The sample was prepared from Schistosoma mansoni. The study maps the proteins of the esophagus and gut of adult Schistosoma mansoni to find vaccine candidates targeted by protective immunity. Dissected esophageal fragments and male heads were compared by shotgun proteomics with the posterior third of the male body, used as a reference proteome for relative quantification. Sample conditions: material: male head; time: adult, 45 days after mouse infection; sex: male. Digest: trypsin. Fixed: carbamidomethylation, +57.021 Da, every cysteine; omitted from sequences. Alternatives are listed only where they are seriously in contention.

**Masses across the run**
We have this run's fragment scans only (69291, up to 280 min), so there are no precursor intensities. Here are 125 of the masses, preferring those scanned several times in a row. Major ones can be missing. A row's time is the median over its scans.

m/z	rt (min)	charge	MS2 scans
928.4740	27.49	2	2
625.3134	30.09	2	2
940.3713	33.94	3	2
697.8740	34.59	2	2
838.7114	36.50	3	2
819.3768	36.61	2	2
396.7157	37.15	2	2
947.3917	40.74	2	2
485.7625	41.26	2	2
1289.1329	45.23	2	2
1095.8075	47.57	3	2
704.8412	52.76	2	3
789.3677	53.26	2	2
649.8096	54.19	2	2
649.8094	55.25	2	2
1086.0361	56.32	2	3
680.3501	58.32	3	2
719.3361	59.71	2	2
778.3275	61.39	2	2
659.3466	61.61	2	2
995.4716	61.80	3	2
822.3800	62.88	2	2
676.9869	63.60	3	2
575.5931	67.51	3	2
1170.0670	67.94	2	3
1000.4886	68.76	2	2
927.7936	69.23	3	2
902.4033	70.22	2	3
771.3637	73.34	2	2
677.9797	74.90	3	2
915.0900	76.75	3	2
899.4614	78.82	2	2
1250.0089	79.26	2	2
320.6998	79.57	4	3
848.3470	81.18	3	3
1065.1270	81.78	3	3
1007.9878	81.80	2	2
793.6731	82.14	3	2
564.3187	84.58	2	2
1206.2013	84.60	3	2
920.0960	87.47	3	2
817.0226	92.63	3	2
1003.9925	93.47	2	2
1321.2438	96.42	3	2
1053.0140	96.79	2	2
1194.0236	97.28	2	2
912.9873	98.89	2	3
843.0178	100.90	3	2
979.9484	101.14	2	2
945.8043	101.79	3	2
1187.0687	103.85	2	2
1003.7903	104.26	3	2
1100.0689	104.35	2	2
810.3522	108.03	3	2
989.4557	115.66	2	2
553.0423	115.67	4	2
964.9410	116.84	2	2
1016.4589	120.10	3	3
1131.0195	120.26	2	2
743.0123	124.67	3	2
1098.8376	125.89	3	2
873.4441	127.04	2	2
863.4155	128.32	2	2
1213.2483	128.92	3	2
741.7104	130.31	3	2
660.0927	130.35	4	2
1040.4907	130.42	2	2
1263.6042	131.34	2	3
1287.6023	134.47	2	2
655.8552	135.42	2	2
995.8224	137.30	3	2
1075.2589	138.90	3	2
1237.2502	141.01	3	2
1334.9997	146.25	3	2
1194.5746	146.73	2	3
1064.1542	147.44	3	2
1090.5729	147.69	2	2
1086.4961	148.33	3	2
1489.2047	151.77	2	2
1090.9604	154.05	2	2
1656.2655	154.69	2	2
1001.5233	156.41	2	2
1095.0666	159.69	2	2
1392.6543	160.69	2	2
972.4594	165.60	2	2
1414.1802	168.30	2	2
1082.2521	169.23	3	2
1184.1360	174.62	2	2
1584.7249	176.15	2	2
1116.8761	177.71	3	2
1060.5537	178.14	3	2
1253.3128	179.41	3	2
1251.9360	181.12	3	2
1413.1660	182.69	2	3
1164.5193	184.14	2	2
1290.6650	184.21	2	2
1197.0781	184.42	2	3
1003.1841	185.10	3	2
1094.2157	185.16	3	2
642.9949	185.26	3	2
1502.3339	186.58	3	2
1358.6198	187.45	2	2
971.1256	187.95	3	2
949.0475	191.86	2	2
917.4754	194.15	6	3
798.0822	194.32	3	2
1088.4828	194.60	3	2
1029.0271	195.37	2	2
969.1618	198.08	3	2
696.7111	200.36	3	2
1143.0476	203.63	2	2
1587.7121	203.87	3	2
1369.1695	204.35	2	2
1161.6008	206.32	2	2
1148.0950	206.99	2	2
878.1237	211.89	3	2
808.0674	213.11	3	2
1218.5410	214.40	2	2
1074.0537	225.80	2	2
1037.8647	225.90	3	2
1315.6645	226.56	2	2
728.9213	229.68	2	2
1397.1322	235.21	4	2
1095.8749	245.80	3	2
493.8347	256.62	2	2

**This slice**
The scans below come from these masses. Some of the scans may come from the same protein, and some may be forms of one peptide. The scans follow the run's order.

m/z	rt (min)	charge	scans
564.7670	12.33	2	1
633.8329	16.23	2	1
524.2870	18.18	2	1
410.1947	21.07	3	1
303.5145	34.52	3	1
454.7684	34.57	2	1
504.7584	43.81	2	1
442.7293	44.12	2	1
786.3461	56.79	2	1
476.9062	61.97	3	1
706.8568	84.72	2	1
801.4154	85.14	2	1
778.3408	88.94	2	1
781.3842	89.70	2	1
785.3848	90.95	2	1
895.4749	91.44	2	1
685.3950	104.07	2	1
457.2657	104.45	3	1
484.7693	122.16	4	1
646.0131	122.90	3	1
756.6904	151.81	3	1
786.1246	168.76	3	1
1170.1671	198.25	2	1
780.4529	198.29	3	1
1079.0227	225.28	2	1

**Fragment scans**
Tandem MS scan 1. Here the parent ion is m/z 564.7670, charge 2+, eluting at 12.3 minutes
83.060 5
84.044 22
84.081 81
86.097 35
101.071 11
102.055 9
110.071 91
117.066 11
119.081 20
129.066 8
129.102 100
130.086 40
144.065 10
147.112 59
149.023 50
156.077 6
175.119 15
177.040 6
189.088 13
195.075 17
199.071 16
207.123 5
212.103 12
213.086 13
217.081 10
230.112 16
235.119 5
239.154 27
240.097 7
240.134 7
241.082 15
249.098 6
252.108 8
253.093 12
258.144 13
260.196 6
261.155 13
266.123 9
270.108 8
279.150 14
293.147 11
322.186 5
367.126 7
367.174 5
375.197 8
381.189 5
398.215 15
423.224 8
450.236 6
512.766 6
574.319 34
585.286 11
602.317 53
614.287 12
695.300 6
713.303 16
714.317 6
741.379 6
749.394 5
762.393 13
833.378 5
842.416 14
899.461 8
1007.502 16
Peptide call: QEGSLTDHNK (90%)
Annotation: 129.102 y1-H2O | 110.071 H immonium | 84.081 K-NH3 immonium | 147.112 y1 | 130.086 y1-NH3 | 86.097 L/I immonium | 84.044 E-H2O immonium | 713.303 b7-H2O | 230.112 a2 | 241.082 b2-NH3 | 398.215 y3 | 258.144 internal GSL | 261.155 y2 | 614.287 y5 | 101.071 a1 | 102.055 E immonium | 240.134 internal GSL-H2O | 240.097 b2-H2O | 381.189 y3-NH3

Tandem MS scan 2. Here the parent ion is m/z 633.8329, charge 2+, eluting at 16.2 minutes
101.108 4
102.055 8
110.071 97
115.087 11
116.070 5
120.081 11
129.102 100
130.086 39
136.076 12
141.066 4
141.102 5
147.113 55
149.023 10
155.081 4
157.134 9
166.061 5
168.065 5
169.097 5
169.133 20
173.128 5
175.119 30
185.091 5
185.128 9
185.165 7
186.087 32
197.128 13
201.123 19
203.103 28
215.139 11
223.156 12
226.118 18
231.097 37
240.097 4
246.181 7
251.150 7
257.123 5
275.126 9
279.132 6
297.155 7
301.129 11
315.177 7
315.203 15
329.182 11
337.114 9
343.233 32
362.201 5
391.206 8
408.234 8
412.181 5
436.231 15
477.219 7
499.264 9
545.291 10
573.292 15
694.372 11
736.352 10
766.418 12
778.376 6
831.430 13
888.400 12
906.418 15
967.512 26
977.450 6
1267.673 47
Peptide call: ANIHHYSTPVK (99%)
Annotation: 129.102 y1-H2O | 110.071 H immonium | 147.113 y1 | 130.086 y1-NH3 | 343.233 y3 | 186.087 b2 | 436.231 b4 | 906.418 b8-H2O | 573.292 b5 | 831.430 y7 | 136.076 Y immonium | 694.372 y6 | 545.291 a5 | 736.352 b6 | 408.234 a4 | 246.181 y2 | 101.108 K immonium

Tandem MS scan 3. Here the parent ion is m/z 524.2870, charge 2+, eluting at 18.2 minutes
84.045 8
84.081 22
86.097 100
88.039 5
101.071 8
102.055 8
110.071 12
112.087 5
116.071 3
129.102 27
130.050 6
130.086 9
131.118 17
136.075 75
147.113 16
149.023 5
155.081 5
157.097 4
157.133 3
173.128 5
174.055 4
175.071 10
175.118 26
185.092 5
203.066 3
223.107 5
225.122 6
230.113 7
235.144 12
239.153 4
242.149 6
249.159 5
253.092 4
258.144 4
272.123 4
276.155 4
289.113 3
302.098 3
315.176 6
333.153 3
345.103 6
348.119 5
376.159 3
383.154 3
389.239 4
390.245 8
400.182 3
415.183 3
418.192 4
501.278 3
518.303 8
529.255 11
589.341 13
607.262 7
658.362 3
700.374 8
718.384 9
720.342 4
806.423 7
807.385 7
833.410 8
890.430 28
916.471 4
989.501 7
Peptide call: IQSTTQIEK (98%)
Annotation: 86.097 L/I immonium | 129.102 y1-H2O | 84.081 K-NH3 immonium | 147.113 y1 | 130.086 y1-NH3 | 84.045 E-H2O immonium | 102.055 E immonium | 101.071 Q immonium | 806.423 y7 | 242.149 b2 | 225.122 b2-NH3 | 258.144 y2-H2O | 418.192 internal QSTT | 389.239 y3 | 276.155 y2 | 916.471 y8-H2O

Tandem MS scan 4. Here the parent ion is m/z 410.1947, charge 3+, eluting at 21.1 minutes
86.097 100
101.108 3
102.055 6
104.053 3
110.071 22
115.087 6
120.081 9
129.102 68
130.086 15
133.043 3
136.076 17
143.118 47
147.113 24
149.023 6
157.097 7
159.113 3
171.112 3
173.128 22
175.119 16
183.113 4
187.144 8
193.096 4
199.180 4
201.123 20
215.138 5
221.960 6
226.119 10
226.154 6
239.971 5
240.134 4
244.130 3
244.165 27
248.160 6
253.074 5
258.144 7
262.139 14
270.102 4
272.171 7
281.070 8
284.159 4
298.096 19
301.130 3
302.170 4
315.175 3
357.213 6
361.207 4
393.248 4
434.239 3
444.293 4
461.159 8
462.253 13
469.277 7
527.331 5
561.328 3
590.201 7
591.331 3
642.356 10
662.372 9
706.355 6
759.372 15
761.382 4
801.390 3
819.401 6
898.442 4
Peptide call: GICHYEPQPK (90%)
Annotation: 86.097 L/I immonium | 129.102 y1-H2O | 143.118 a2 | 244.165 y2 | 147.113 y1 | 110.071 H immonium | 136.076 Y immonium | 130.086 y1-NH3 | 461.159 internal CHY | 590.201 internal CHYE | 469.277 y4 | 102.055 E immonium | 226.154 y2-H2O | 761.382 y6 | 898.442 y7 | 171.112 b2 | 133.043 C(cam) immonium | 101.108 K immonium
Apparently also in the isolation window: GVTVTVDK, charge 2, m/z 409.73; its peaks: 157.097 b2 | 258.144 b3 | 262.139 y2 | 357.213 b4 | 361.207 y3 | 462.253 y4 | 561.328 y5 | 662.372 y6

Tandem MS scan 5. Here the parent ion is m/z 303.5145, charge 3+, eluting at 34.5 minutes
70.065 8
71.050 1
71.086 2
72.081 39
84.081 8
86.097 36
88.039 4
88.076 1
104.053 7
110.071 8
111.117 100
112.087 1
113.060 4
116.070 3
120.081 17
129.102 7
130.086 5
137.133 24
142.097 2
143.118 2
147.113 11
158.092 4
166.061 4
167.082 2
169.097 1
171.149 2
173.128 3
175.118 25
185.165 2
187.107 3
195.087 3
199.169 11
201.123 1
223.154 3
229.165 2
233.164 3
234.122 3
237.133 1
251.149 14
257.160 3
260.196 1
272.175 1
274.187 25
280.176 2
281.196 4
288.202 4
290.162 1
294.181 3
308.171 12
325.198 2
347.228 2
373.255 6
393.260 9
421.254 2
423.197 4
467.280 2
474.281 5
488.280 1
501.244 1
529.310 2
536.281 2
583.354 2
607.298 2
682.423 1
Peptide call: LHGIDVVR (99%)
Annotation: 72.081 V immonium | 86.097 L/I immonium | 175.118 y1 | 274.187 y2 | 251.149 b2 | 308.171 b3 | 393.260 a4 | 110.071 H immonium | 373.255 y3 | 158.092 y1-NH3 | 88.039 D immonium | 423.197 internal HGID | 257.160 y2-NH3 | 223.154 a2 | 280.176 a3 | 421.254 b4 | 536.281 b5 | 583.354 y5-H2O | 290.162 b3-H2O | 112.087 R-NH3 immonium | 488.280 y4

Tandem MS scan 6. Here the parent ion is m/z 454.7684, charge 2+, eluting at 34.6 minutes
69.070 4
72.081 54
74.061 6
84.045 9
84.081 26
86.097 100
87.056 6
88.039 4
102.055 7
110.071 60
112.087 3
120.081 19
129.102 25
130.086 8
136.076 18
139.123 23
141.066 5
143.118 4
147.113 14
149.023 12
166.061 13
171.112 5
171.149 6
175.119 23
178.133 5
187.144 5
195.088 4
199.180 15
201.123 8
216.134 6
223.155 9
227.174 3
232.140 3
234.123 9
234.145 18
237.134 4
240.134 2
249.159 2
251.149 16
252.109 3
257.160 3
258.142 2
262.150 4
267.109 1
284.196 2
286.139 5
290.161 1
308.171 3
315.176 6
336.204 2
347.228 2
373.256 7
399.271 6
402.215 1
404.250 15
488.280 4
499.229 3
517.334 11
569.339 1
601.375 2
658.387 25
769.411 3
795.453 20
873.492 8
The same neutral mass as scan 5, at another charge and at about the same time. Recurring here: scan 5's b2, b3, y1, y3 and y4.
Peptide call: LHGIDVVR (99%)
Annotation: 86.097 L/I immonium | 110.071 H immonium | 72.081 V immonium | 658.387 y6 | 175.119 y1 | 795.453 y7 | 251.149 b2 | 223.155 a2 | 373.256 y3 | 286.139 internal GID | 171.112 internal GI | 195.088 internal HG | 143.118 internal GI-CO | 88.039 D immonium | 488.280 y4 | 112.087 R-NH3 immonium | 308.171 b3 | 257.160 y2-NH3 | 601.375 y5 | 290.161 b3-H2O

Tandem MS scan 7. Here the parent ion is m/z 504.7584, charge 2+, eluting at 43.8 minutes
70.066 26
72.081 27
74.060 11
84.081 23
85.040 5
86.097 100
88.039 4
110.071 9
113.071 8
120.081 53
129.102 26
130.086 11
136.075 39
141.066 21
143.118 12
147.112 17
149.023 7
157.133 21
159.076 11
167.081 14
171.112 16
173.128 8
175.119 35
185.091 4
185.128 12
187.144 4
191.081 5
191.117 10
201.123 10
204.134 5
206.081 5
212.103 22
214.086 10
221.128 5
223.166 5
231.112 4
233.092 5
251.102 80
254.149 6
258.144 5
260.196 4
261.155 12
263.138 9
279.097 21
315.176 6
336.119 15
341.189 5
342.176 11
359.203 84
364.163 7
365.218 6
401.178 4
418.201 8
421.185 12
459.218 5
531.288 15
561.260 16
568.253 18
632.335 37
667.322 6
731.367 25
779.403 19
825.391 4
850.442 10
Peptide call: GTAFTLNER (99%)
Annotation: 86.097 L/I immonium | 120.081 F immonium | 632.335 y5 | 175.119 y1 | 212.103 b3-H2O | 141.066 b2-H2O | 779.403 y6 | 531.288 y4 | 74.060 T immonium | 159.076 b2 | 850.442 y7 | 418.201 y3 | 401.178 y3-NH3
Apparently also in the isolation window: DYGISDPSR, charge 2, m/z 505.23; its peaks: 279.097 b2 | 336.119 b3 | 359.203 y3 | 561.260 y5 | 731.367 y7

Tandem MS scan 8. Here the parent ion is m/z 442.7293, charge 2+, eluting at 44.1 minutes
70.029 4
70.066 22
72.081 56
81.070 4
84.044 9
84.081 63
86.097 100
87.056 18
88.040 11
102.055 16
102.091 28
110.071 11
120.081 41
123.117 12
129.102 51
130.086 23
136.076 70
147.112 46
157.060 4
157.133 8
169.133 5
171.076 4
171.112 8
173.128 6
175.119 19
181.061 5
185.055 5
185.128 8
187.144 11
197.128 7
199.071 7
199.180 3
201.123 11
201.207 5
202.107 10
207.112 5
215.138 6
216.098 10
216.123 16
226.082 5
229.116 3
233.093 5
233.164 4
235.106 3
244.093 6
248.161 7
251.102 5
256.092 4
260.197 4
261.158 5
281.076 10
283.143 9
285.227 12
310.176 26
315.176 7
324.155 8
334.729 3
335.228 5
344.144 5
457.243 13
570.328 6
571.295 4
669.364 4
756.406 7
Peptide call: NEALFYK (99%)
Annotation: 86.097 L/I immonium | 136.076 Y immonium | 84.081 K-NH3 immonium | 129.102 y1-H2O | 147.112 y1 | 120.081 F immonium | 310.176 y2 | 130.086 y1-NH3 | 87.056 a1 | 102.055 E immonium | 457.243 y3 | 216.098 a2 | 84.044 E-H2O immonium | 570.328 y4 | 244.093 b2 | 226.082 b2-H2O

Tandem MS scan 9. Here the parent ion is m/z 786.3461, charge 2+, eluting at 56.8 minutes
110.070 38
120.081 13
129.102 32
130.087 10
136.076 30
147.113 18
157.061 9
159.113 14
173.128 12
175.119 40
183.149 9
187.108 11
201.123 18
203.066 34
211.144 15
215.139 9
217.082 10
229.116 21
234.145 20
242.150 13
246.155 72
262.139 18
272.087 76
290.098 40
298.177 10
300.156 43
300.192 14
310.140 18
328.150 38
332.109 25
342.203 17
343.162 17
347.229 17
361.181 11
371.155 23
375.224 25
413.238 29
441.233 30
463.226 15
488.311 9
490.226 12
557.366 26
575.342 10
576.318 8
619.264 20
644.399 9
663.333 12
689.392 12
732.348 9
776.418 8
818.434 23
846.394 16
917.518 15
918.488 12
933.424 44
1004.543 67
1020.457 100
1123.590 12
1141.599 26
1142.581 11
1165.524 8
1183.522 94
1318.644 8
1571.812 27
Peptide call: SDSVYSSNIEEDAR (99%)
Annotation: 1020.457 y9 | 1183.522 y10 | 272.087 b3-H2O | 246.155 y2 | 933.424 y8 | 175.119 y1 | 290.098 b3 | 203.066 b2 | 136.076 Y immonium | 371.155 b4-H2O | 619.264 y5 | 846.394 y7 | 159.113 internal SV-CO | 490.226 y4 | 361.181 y3 | 187.108 internal SV | 732.348 y6

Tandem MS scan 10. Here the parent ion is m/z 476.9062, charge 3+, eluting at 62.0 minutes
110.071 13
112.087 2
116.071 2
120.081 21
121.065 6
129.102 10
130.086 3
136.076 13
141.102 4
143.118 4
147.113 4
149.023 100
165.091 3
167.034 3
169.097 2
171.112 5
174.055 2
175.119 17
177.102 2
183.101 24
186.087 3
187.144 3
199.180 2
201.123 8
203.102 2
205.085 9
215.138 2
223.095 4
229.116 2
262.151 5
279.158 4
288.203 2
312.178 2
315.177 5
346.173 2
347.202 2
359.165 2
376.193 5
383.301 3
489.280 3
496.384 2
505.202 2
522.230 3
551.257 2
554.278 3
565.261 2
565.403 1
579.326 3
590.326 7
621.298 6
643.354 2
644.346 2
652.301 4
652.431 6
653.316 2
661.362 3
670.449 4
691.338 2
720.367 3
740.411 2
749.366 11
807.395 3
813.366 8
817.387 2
Peptide call: LGFANLPEQM(ox)HR (60%)
Annotation: 120.081 F immonium | 175.119 y1 | 110.071 H immonium | 749.366 y6-CH4SO | 813.366 y6 | 621.298 y10-NH3++ | 171.112 b2 | 143.118 a2 | 112.087 R-NH3 immonium | 312.178 y2

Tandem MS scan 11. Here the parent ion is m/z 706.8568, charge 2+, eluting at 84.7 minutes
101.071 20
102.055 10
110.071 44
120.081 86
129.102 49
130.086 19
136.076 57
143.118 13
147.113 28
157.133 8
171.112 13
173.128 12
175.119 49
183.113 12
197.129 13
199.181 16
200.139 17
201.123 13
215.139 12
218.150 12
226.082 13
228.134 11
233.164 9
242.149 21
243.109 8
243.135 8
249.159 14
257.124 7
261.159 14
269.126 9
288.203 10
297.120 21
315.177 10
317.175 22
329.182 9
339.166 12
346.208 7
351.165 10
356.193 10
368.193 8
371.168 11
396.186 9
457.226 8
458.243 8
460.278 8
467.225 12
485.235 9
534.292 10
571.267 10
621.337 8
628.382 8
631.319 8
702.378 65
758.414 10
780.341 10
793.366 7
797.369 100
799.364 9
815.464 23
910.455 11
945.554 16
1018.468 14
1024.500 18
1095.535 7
Peptide call: LGFANLPEQMHR (99%)
Annotation: 797.369 y6 | 120.081 F immonium | 175.119 y1 | 110.071 H immonium | 101.071 Q immonium | 1024.500 y8 | 171.112 b2 | 143.118 a2 | 910.455 y7 | 102.055 E immonium | 780.341 y6-NH3 | 1095.535 y9

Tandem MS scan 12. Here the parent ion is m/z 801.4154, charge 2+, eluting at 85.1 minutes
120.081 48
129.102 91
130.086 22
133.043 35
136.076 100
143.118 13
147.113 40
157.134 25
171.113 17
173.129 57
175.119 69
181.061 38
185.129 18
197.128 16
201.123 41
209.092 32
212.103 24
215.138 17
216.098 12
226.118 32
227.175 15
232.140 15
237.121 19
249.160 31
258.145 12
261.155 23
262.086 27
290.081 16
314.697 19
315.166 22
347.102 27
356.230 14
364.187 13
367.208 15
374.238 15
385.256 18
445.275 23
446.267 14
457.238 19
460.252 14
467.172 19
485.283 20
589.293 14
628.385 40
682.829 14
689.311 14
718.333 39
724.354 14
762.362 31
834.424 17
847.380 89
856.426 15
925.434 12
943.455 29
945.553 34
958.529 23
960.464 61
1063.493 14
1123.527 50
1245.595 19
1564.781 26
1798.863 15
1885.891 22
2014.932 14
Peptide call: ALCEGLAQSNIALNK (90%)
Annotation: 129.102 y1-H2O | 147.113 y1 | 133.043 C(cam) immonium | 157.134 a2 | 958.529 y9 | 261.155 y2 | 445.275 y4 | 130.086 y1-NH3 | 185.129 b2 | 374.238 y3 | 356.230 y3-H2O

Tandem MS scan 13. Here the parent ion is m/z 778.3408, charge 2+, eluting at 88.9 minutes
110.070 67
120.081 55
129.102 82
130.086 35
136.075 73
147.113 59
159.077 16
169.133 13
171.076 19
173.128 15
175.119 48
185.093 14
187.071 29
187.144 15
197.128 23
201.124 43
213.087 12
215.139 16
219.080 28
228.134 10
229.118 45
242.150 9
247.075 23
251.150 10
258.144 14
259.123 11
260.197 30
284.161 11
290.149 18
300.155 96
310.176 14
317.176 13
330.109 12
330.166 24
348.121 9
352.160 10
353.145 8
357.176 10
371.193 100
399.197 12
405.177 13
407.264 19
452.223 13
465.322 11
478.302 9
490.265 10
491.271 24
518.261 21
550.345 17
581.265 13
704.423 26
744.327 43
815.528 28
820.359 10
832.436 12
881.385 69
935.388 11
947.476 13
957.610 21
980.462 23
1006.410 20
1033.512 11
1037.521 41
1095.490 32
Peptide call: DMTLDVHYENYR (90%)
Annotation: 136.075 Y immonium | 881.385 y6 | 110.070 H immonium | 175.119 y1 | 744.327 y5 | 1095.490 y8 | 219.080 a2 | 330.166 internal TLD | 980.462 y7 | 247.075 b2 | 581.265 y4 | 452.223 y3 | 330.109 b3-H2O | 352.160 internal DVH | 348.121 b3

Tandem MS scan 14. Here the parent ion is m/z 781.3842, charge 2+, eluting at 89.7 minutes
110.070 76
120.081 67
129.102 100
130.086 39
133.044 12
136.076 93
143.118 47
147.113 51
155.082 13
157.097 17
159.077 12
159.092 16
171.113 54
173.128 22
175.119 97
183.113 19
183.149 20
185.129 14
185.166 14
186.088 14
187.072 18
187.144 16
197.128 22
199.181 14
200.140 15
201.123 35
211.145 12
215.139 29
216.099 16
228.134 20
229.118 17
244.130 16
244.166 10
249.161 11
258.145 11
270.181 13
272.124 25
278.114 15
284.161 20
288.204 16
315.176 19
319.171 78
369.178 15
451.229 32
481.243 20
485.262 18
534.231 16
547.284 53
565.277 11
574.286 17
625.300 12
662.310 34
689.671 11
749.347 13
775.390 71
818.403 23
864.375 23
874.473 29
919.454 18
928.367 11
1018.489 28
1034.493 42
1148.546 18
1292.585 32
Peptide call: AVVGSNCVIDLDGSR (99%)
Annotation: 175.119 y1 | 319.171 y3 | 775.390 y7 | 171.113 b2 | 547.284 y5 | 143.118 a2 | 1034.493 y9 | 662.310 y6 | 1292.585 y12 | 1148.546 y10 | 244.130 internal VGS | 270.181 b3 | 133.044 C(cam) immonium

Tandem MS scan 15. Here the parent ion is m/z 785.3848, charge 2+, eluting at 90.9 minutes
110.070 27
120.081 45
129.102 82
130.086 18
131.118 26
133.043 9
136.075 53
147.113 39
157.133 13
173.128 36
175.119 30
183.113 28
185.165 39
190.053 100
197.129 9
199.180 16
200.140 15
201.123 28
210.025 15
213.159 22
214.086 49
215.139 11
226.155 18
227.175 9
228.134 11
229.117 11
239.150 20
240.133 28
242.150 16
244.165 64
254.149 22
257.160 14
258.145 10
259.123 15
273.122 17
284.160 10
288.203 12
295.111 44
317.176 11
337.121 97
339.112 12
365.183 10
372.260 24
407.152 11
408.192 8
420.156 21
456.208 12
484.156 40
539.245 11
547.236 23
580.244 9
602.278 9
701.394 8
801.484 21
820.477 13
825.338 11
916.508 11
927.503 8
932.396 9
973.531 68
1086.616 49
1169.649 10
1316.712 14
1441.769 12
Peptide call: (ac)-M(ox)FM(ox)LGDSTLQKPK (99%)
Annotation: 190.053 b1 | 337.121 b2 | 129.102 y1-H2O | 973.531 y9 | 244.165 y2 | 1086.616 y10 | 120.081 F immonium | 484.156 b3 | 147.113 y1 | 372.260 y3 | 801.484 y7 | 420.156 b3-CH4SO | 130.086 y1-NH3 | 226.155 y2-H2O | 273.122 b2-CH4SO | 1316.712 y12-CH4SO | 916.508 y8 | 1169.649 y11-CH4SO | 408.192 internal FM(ox)L

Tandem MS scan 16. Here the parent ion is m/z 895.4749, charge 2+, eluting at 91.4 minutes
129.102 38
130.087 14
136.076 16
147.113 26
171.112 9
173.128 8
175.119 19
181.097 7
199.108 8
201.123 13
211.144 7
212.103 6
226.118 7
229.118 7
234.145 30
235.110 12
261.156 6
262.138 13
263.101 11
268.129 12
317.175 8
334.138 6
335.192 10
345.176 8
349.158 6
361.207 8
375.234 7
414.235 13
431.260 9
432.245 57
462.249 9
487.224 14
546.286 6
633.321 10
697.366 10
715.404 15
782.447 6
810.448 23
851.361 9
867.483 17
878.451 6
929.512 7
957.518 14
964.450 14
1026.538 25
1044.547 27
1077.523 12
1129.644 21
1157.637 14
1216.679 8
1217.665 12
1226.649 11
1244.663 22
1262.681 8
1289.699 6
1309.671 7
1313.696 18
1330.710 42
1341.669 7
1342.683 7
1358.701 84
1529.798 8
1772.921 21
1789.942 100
Peptide call: NSERPIIFSLSNPTSK (99%)
Annotation: 1789.942 precursor | 1358.701 b12 | 432.245 y4 | 1330.710 a12 | 129.102 y1-H2O | 234.145 y2 | 1044.547 b9 | 147.113 y1 | 1026.538 b9-H2O | 810.448 b7 | 1244.663 b11 | 1129.644 a10 | 1157.637 b10 | 957.518 b8 | 130.087 y1-NH3 | 487.224 b4 | 414.235 y4-H2O | 201.123 internal SL | 235.110 internal FS | 1226.649 b11-H2O | 335.192 y3 | 697.366 b6 | 633.321 y6 | 171.112 internal PT-CO | 173.128 internal SL-CO | 199.108 internal PT | 1342.683 b12-NH3 13C | 181.097 internal PT-H2O | 1341.669 b12-NH3 | 211.144 internal PI | 546.286 y5 | 212.103 internal NP | 782.447 a7

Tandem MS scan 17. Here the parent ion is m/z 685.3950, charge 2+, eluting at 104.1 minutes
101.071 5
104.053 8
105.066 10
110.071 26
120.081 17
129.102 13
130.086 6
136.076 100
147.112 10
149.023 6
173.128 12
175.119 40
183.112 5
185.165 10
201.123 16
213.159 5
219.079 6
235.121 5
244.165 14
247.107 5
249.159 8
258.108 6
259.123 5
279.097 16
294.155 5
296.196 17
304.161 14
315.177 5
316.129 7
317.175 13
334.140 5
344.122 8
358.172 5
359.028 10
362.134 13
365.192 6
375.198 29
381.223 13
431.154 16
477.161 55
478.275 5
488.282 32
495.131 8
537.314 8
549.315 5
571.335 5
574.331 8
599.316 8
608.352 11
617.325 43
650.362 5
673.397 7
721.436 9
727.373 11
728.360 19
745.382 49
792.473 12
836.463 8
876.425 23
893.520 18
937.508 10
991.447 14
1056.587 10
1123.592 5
Peptide call: LSLYTALAGVHPK (99%)
Annotation: 136.076 Y immonium | 110.071 H immonium | 893.520 y9 | 296.196 b3-H2O | 201.123 b2 | 244.165 y2 | 129.102 y1-H2O | 381.223 y3 | 173.128 a2 | 792.473 y8 | 608.352 y6 | 147.112 y1 | 1056.587 y10 | 721.436 y7 | 537.314 y5 | 365.192 internal AGVH | 130.086 y1-NH3 | 294.155 internal GVH | 183.112 b2-H2O

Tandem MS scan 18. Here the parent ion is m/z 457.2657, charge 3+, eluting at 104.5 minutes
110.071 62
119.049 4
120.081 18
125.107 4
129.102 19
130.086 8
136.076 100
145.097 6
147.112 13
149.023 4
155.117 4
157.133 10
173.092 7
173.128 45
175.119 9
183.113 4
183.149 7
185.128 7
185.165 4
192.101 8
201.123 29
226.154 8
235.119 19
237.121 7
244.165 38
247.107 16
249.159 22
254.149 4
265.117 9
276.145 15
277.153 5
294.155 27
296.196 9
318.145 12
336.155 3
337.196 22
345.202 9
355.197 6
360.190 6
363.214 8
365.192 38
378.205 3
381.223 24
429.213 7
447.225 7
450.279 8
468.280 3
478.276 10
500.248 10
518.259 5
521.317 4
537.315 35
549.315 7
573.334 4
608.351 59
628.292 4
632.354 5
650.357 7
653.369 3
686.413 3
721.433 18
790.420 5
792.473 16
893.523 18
The same neutral mass as scan 17, in a different charge state and at about the same time. Recurring here: scan 17's y1, y2, y3, y5, y6, y7, y8 and y9.
Peptide call: LSLYTALAGVHPK (99%)
Annotation: 136.076 Y immonium | 110.071 H immonium | 608.351 y6 | 173.128 a2 | 365.192 internal AGVH | 244.165 y2 | 537.315 y5 | 201.123 b2 | 294.155 internal GVH | 381.223 y3 | 249.159 internal LY-CO | 129.102 y1-H2O | 235.119 internal HP | 893.523 y9 | 721.433 y7 | 247.107 internal YT-H2O | 792.473 y8 | 147.112 y1 | 318.145 internal YTA-H2O | 157.133 internal AL-CO | 265.117 internal YT | 296.196 b3-H2O | 226.154 y2-H2O | 130.086 y1-NH3 | 363.214 y3-H2O | 173.092 internal TA | 237.121 internal YT-CO | 185.128 internal AL | 360.190 internal LYT-H2O | 145.097 internal TA-CO | 277.153 internal LY | 183.113 b2-H2O | 378.205 internal LYT | 336.155 internal YTA

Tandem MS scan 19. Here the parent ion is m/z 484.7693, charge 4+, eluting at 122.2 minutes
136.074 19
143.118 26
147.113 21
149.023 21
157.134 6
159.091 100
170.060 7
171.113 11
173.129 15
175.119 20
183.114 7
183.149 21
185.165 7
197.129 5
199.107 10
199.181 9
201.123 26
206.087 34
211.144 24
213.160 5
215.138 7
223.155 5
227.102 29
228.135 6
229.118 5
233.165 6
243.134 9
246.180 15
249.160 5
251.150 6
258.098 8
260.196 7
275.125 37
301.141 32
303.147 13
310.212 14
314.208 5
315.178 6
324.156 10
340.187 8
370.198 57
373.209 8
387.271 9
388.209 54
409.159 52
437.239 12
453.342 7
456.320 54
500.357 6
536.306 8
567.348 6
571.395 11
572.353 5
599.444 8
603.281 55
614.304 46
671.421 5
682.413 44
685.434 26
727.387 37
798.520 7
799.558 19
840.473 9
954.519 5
Peptide call: HHIPEILNNWPEPIVK (90%)
Annotation: 159.091 W immonium | 370.198 b3-H2O | 388.209 b3 | 456.320 y4 | 614.304 b5 | 682.413 y6 | 727.387 b6 | 275.125 b2 | 227.102 internal PE | 211.144 internal IP | 183.149 internal IP-CO | 147.113 y1 | 246.180 y2 | 310.212 internal PIV | 437.239 internal PEPI | 324.156 internal PEP | 199.107 internal PE-CO | 243.134 b4++ | 840.473 b7 | 340.187 internal IPE | 536.306 internal PEPIV | 185.165 internal IV-CO | 228.135 internal LN | 251.150 internal HI | 567.348 y5-H2O | 213.160 internal IV | 223.155 internal HI-CO | 954.519 b8

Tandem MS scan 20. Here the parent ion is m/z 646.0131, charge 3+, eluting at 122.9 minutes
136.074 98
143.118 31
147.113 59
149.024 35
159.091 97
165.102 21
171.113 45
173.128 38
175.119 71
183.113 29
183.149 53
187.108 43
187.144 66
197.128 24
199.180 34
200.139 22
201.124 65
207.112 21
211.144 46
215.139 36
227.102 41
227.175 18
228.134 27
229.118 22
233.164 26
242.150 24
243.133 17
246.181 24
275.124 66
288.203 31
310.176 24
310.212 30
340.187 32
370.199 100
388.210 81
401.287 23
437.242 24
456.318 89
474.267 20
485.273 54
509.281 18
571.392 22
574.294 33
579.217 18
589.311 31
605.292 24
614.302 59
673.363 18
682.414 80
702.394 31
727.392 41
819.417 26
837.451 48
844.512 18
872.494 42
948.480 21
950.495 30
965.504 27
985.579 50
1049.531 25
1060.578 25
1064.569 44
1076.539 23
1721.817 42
The same neutral mass as scan 19, at another charge. Shared peaks include scan 19's b3, b4++, b5, b6, y1, y2, y4 and y6.
Peptide call: HHIPEILNNWPEPIVK (90%)
Annotation: 370.199 b3-H2O | 159.091 W immonium | 456.318 y4 | 388.210 b3 | 682.414 y6 | 275.124 b2 | 614.302 b5 | 147.113 y1 | 727.392 b6 | 340.187 internal IPE | 310.212 internal PIV | 965.504 y8-NH3 | 437.242 internal PEPI | 246.181 y2 | 243.133 b4++

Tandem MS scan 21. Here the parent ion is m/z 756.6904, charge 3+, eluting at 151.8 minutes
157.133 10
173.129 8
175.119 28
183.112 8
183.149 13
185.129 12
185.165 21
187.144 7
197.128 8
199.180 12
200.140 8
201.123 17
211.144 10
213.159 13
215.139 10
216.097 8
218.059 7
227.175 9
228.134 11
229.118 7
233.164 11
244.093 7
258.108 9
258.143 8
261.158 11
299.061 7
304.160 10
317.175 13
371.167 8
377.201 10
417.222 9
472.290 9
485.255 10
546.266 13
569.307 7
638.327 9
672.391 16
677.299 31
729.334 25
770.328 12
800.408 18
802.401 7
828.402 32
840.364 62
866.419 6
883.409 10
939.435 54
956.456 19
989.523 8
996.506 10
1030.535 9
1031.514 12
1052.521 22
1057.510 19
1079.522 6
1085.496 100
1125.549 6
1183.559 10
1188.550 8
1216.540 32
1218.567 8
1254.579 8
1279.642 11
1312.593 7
Peptide call: RPVSECVQEMIVYMEQNR (99%)
Annotation: 1085.496 b9 | 840.364 y6 | 939.435 y7 | 1216.540 b10 | 828.402 b7 | 677.299 y5 | 175.119 y1 | 729.334 b6 | 1052.521 y8 | 185.165 internal IV-CO | 1057.510 a9 | 956.456 b8 | 800.408 a7 | 546.266 y4 | 213.159 internal IV | 228.134 internal VQ | 1183.559 y9 | 417.222 y3 | 258.108 internal QE | 1188.550 a10 | 197.128 internal PV | 200.140 internal VQ-CO | 569.307 b5 | 1312.593 y10

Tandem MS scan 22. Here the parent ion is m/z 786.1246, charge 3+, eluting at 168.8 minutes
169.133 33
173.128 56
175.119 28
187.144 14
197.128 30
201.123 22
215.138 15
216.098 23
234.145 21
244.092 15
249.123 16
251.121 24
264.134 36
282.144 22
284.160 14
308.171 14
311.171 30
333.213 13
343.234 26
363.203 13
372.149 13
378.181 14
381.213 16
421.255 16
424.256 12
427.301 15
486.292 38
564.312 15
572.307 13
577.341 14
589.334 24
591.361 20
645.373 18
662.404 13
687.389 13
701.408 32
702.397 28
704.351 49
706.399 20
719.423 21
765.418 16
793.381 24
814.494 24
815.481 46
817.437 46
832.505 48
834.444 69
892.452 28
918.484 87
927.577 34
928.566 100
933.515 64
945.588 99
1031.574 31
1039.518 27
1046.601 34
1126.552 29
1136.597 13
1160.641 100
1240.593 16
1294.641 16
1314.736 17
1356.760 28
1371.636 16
Peptide call: QLLGIHGLLPPSVLTLDQQVSK (99%)
Annotation: 928.566 b9-NH3 | 945.588 b9 | 918.484 y8 | 704.351 y6 | 832.505 b8 | 815.481 b8-NH3 | 817.437 y7 | 264.134 internal PPS-H2O | 927.577 b9-H2O | 701.408 b7-H2O | 1031.574 y9 | 197.128 internal LT-H2O | 702.397 b7-NH3 | 814.494 b8-H2O | 589.334 y5 | 216.098 internal DQ-CO | 282.144 internal PPS | 234.145 y2 | 719.423 b7 | 706.399 y13++ | 645.373 b6-NH3 | 1314.736 y12 | 421.255 internal LGIH | 381.213 internal PPSV | 215.138 internal LT | 244.092 internal DQ | 187.144 internal LT-CO | 308.171 internal GIH | 284.160 internal PSV | 372.149 internal DQQ | 333.213 y3 | 662.404 b6 | 572.307 y5-NH3

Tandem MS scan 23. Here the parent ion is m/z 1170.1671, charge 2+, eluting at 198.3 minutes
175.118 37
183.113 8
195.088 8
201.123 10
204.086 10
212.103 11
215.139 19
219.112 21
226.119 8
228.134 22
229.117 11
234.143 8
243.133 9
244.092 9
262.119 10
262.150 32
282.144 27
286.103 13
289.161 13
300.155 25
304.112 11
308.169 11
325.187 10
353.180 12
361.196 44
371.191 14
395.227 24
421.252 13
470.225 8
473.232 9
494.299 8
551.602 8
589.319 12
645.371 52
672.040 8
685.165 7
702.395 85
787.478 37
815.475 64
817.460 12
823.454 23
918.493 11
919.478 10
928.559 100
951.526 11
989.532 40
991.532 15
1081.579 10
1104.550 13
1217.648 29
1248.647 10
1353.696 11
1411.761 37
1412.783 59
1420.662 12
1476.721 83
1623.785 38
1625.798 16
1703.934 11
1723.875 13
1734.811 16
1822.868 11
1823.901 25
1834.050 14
Relative to scan 22, the neutral mass is about 17.03 Da lighter. Recurring here: scan 22's y2 and y8. Shifted by that mass: that scan's b6 to 645.371, b7 to 702.395, b8 to 815.475, b9 to 928.559.
Peptide call: (pyro)-QLLGIHGLLPPSVLTLDQQVSK (90%)
Annotation: 928.559 b9 | 702.395 b7 | 815.475 b8 | 645.371 b6 | 787.478 a8 | 1411.761 y13 | 282.144 internal PPS | 395.227 b4 | 421.252 internal LGIH | 918.493 y8 | 308.169 internal GIH | 234.143 y2 | 494.299 internal PPSVL
Apparently also in the isolation window: EVAAFAQFGSDLDASTQSLLNR, charge 2, m/z 1170.57; its peaks: 175.118 y1 | 229.117 b2 | 289.161 y2 | 300.155 b3 | 371.191 b4 | 989.532 y9 | 1217.648 y11 | 1476.721 y14 | 1623.785 y15

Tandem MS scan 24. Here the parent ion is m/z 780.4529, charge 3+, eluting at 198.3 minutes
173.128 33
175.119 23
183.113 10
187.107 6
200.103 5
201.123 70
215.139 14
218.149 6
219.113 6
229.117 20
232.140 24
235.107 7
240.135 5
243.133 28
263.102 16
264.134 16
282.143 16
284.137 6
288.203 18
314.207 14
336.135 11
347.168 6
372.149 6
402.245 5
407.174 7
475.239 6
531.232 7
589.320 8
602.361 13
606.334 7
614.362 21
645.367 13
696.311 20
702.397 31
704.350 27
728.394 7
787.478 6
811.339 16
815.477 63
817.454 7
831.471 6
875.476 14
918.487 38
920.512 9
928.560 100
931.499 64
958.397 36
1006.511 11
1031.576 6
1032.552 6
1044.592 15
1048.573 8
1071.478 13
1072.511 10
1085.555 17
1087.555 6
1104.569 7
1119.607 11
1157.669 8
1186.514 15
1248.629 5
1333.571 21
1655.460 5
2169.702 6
The same neutral mass as scan 23, at another charge and at about the same time. Recurring here: scan 23's b6, b7, b8, b9 and y8.
Peptide call: (pyro)-QLLGIHGLLPPSVLTLDQQVSK (85%)
Annotation: 928.560 b9 | 815.477 b8 | 918.487 y8 | 702.397 b7 | 704.350 y6 | 264.134 internal PPS-H2O | 282.143 internal PPS | 1044.592 b20-H2O++ | 645.367 b6 | 589.320 y5 | 817.454 y7 | 787.478 a8 | 1031.576 y9 | 372.149 internal DQQ
Apparently also in the isolation window: SILEIMFNPWIAK, charge 2, m/z 781.42; its peaks: 201.123 b2 | 218.149 y2 | 314.207 b3 | 614.362 y5 | 875.476 y7 | 1006.511 y8 | 1119.607 y9

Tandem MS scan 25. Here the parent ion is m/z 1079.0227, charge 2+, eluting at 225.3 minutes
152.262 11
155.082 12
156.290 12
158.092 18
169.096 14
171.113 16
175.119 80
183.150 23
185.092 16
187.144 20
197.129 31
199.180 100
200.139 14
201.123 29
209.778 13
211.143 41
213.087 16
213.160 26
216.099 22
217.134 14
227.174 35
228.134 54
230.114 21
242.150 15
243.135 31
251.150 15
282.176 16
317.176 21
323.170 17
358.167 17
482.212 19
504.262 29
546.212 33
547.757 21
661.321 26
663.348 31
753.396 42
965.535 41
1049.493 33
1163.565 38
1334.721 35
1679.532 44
Peptide call: no peptide assigned

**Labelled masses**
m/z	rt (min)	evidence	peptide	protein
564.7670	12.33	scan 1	QEGSLTDHNK	Malic enzyme (A0A3Q0KLC0)
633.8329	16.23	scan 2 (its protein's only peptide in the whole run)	ANIHHYSTPVK	Large ribosomal subunit protein uL16m (G4V6H6) (rests on one peptide)
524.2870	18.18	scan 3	IQSTTQIEK	Septin (S5XLH6)
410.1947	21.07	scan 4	GICHYEPQPK	Malic enzyme (A0A3Q0KLC0)
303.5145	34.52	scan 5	LHGIDVVR	Malic enzyme (A0A3Q0KLC0)
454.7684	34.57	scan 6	LHGIDVVR	Malic enzyme (A0A3Q0KLC0)
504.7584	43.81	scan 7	GTAFTLNER	Malic enzyme (A0A3Q0KLC0)
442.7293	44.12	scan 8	NEALFYK	Malic enzyme (A0A3Q0KLC0)
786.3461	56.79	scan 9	SDSVYSSNIEEDAR	Septin (S5XLH6)
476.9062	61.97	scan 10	LGFANLPEQM(ox)HR (uncertain)	Septin (S5XLH6), if the peptide is right
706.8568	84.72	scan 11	LGFANLPEQMHR	Septin (S5XLH6)
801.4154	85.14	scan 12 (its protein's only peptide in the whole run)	ALCEGLAQSNIALNK	Putative 50s ribosomal protein L20 (A0A3Q0KBS3) (rests on one peptide)
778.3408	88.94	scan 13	DMTLDVHYENYR	Septin (S5XLH6)
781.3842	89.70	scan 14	AVVGSNCVIDLDGSR	Septin (S5XLH6)
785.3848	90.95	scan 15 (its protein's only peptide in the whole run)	(ac)-M(ox)FM(ox)LGDSTLQKPK	Mitochondrial import receptor subunit TOM7 homolog (A0A5K4F3B3) (rests on one peptide)
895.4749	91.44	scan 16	NSERPIIFSLSNPTSK	Malic enzyme (A0A3Q0KLC0)
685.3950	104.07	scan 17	LSLYTALAGVHPK	Malic enzyme (A0A3Q0KLC0)
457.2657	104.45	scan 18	LSLYTALAGVHPK	Malic enzyme (A0A3Q0KLC0)
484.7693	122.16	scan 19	HHIPEILNNWPEPIVK	Malic enzyme (A0A3Q0KLC0)
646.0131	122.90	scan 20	HHIPEILNNWPEPIVK	Malic enzyme (A0A3Q0KLC0)
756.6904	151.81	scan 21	RPVSECVQEMIVYMEQNR	Trimeric G-protein gamma subunit (Q8IT61)
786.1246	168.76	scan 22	QLLGIHGLLPPSVLTLDQQVSK	Malic enzyme (A0A3Q0KLC0)
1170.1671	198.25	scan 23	(pyro)-QLLGIHGLLPPSVLTLDQQVSK	Malic enzyme (A0A3Q0KLC0)
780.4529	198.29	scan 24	(pyro)-QLLGIHGLLPPSVLTLDQQVSK	Malic enzyme (A0A3Q0KLC0)
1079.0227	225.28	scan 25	unknown	-

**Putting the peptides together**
- Scans 1, 4, 5, 6, 7, 8, 16, 17, 18, 19, 20, 22, 23 and 24: 9 peptides of Malic enzyme (A0A3Q0KLC0). These scans cover residues 42-49, 56-86, 111-117, 160-175, 203-215, 374-383, 429-444 and 560-569 of its 603 residues.
- Scans 3, 9, 11, 13 and 14: 5 peptides of Septin (S5XLH6). These scans cover residues 52-77, 123-131, 286-300 and 339-350 of its 450 residues. Scan 10 may belong here too.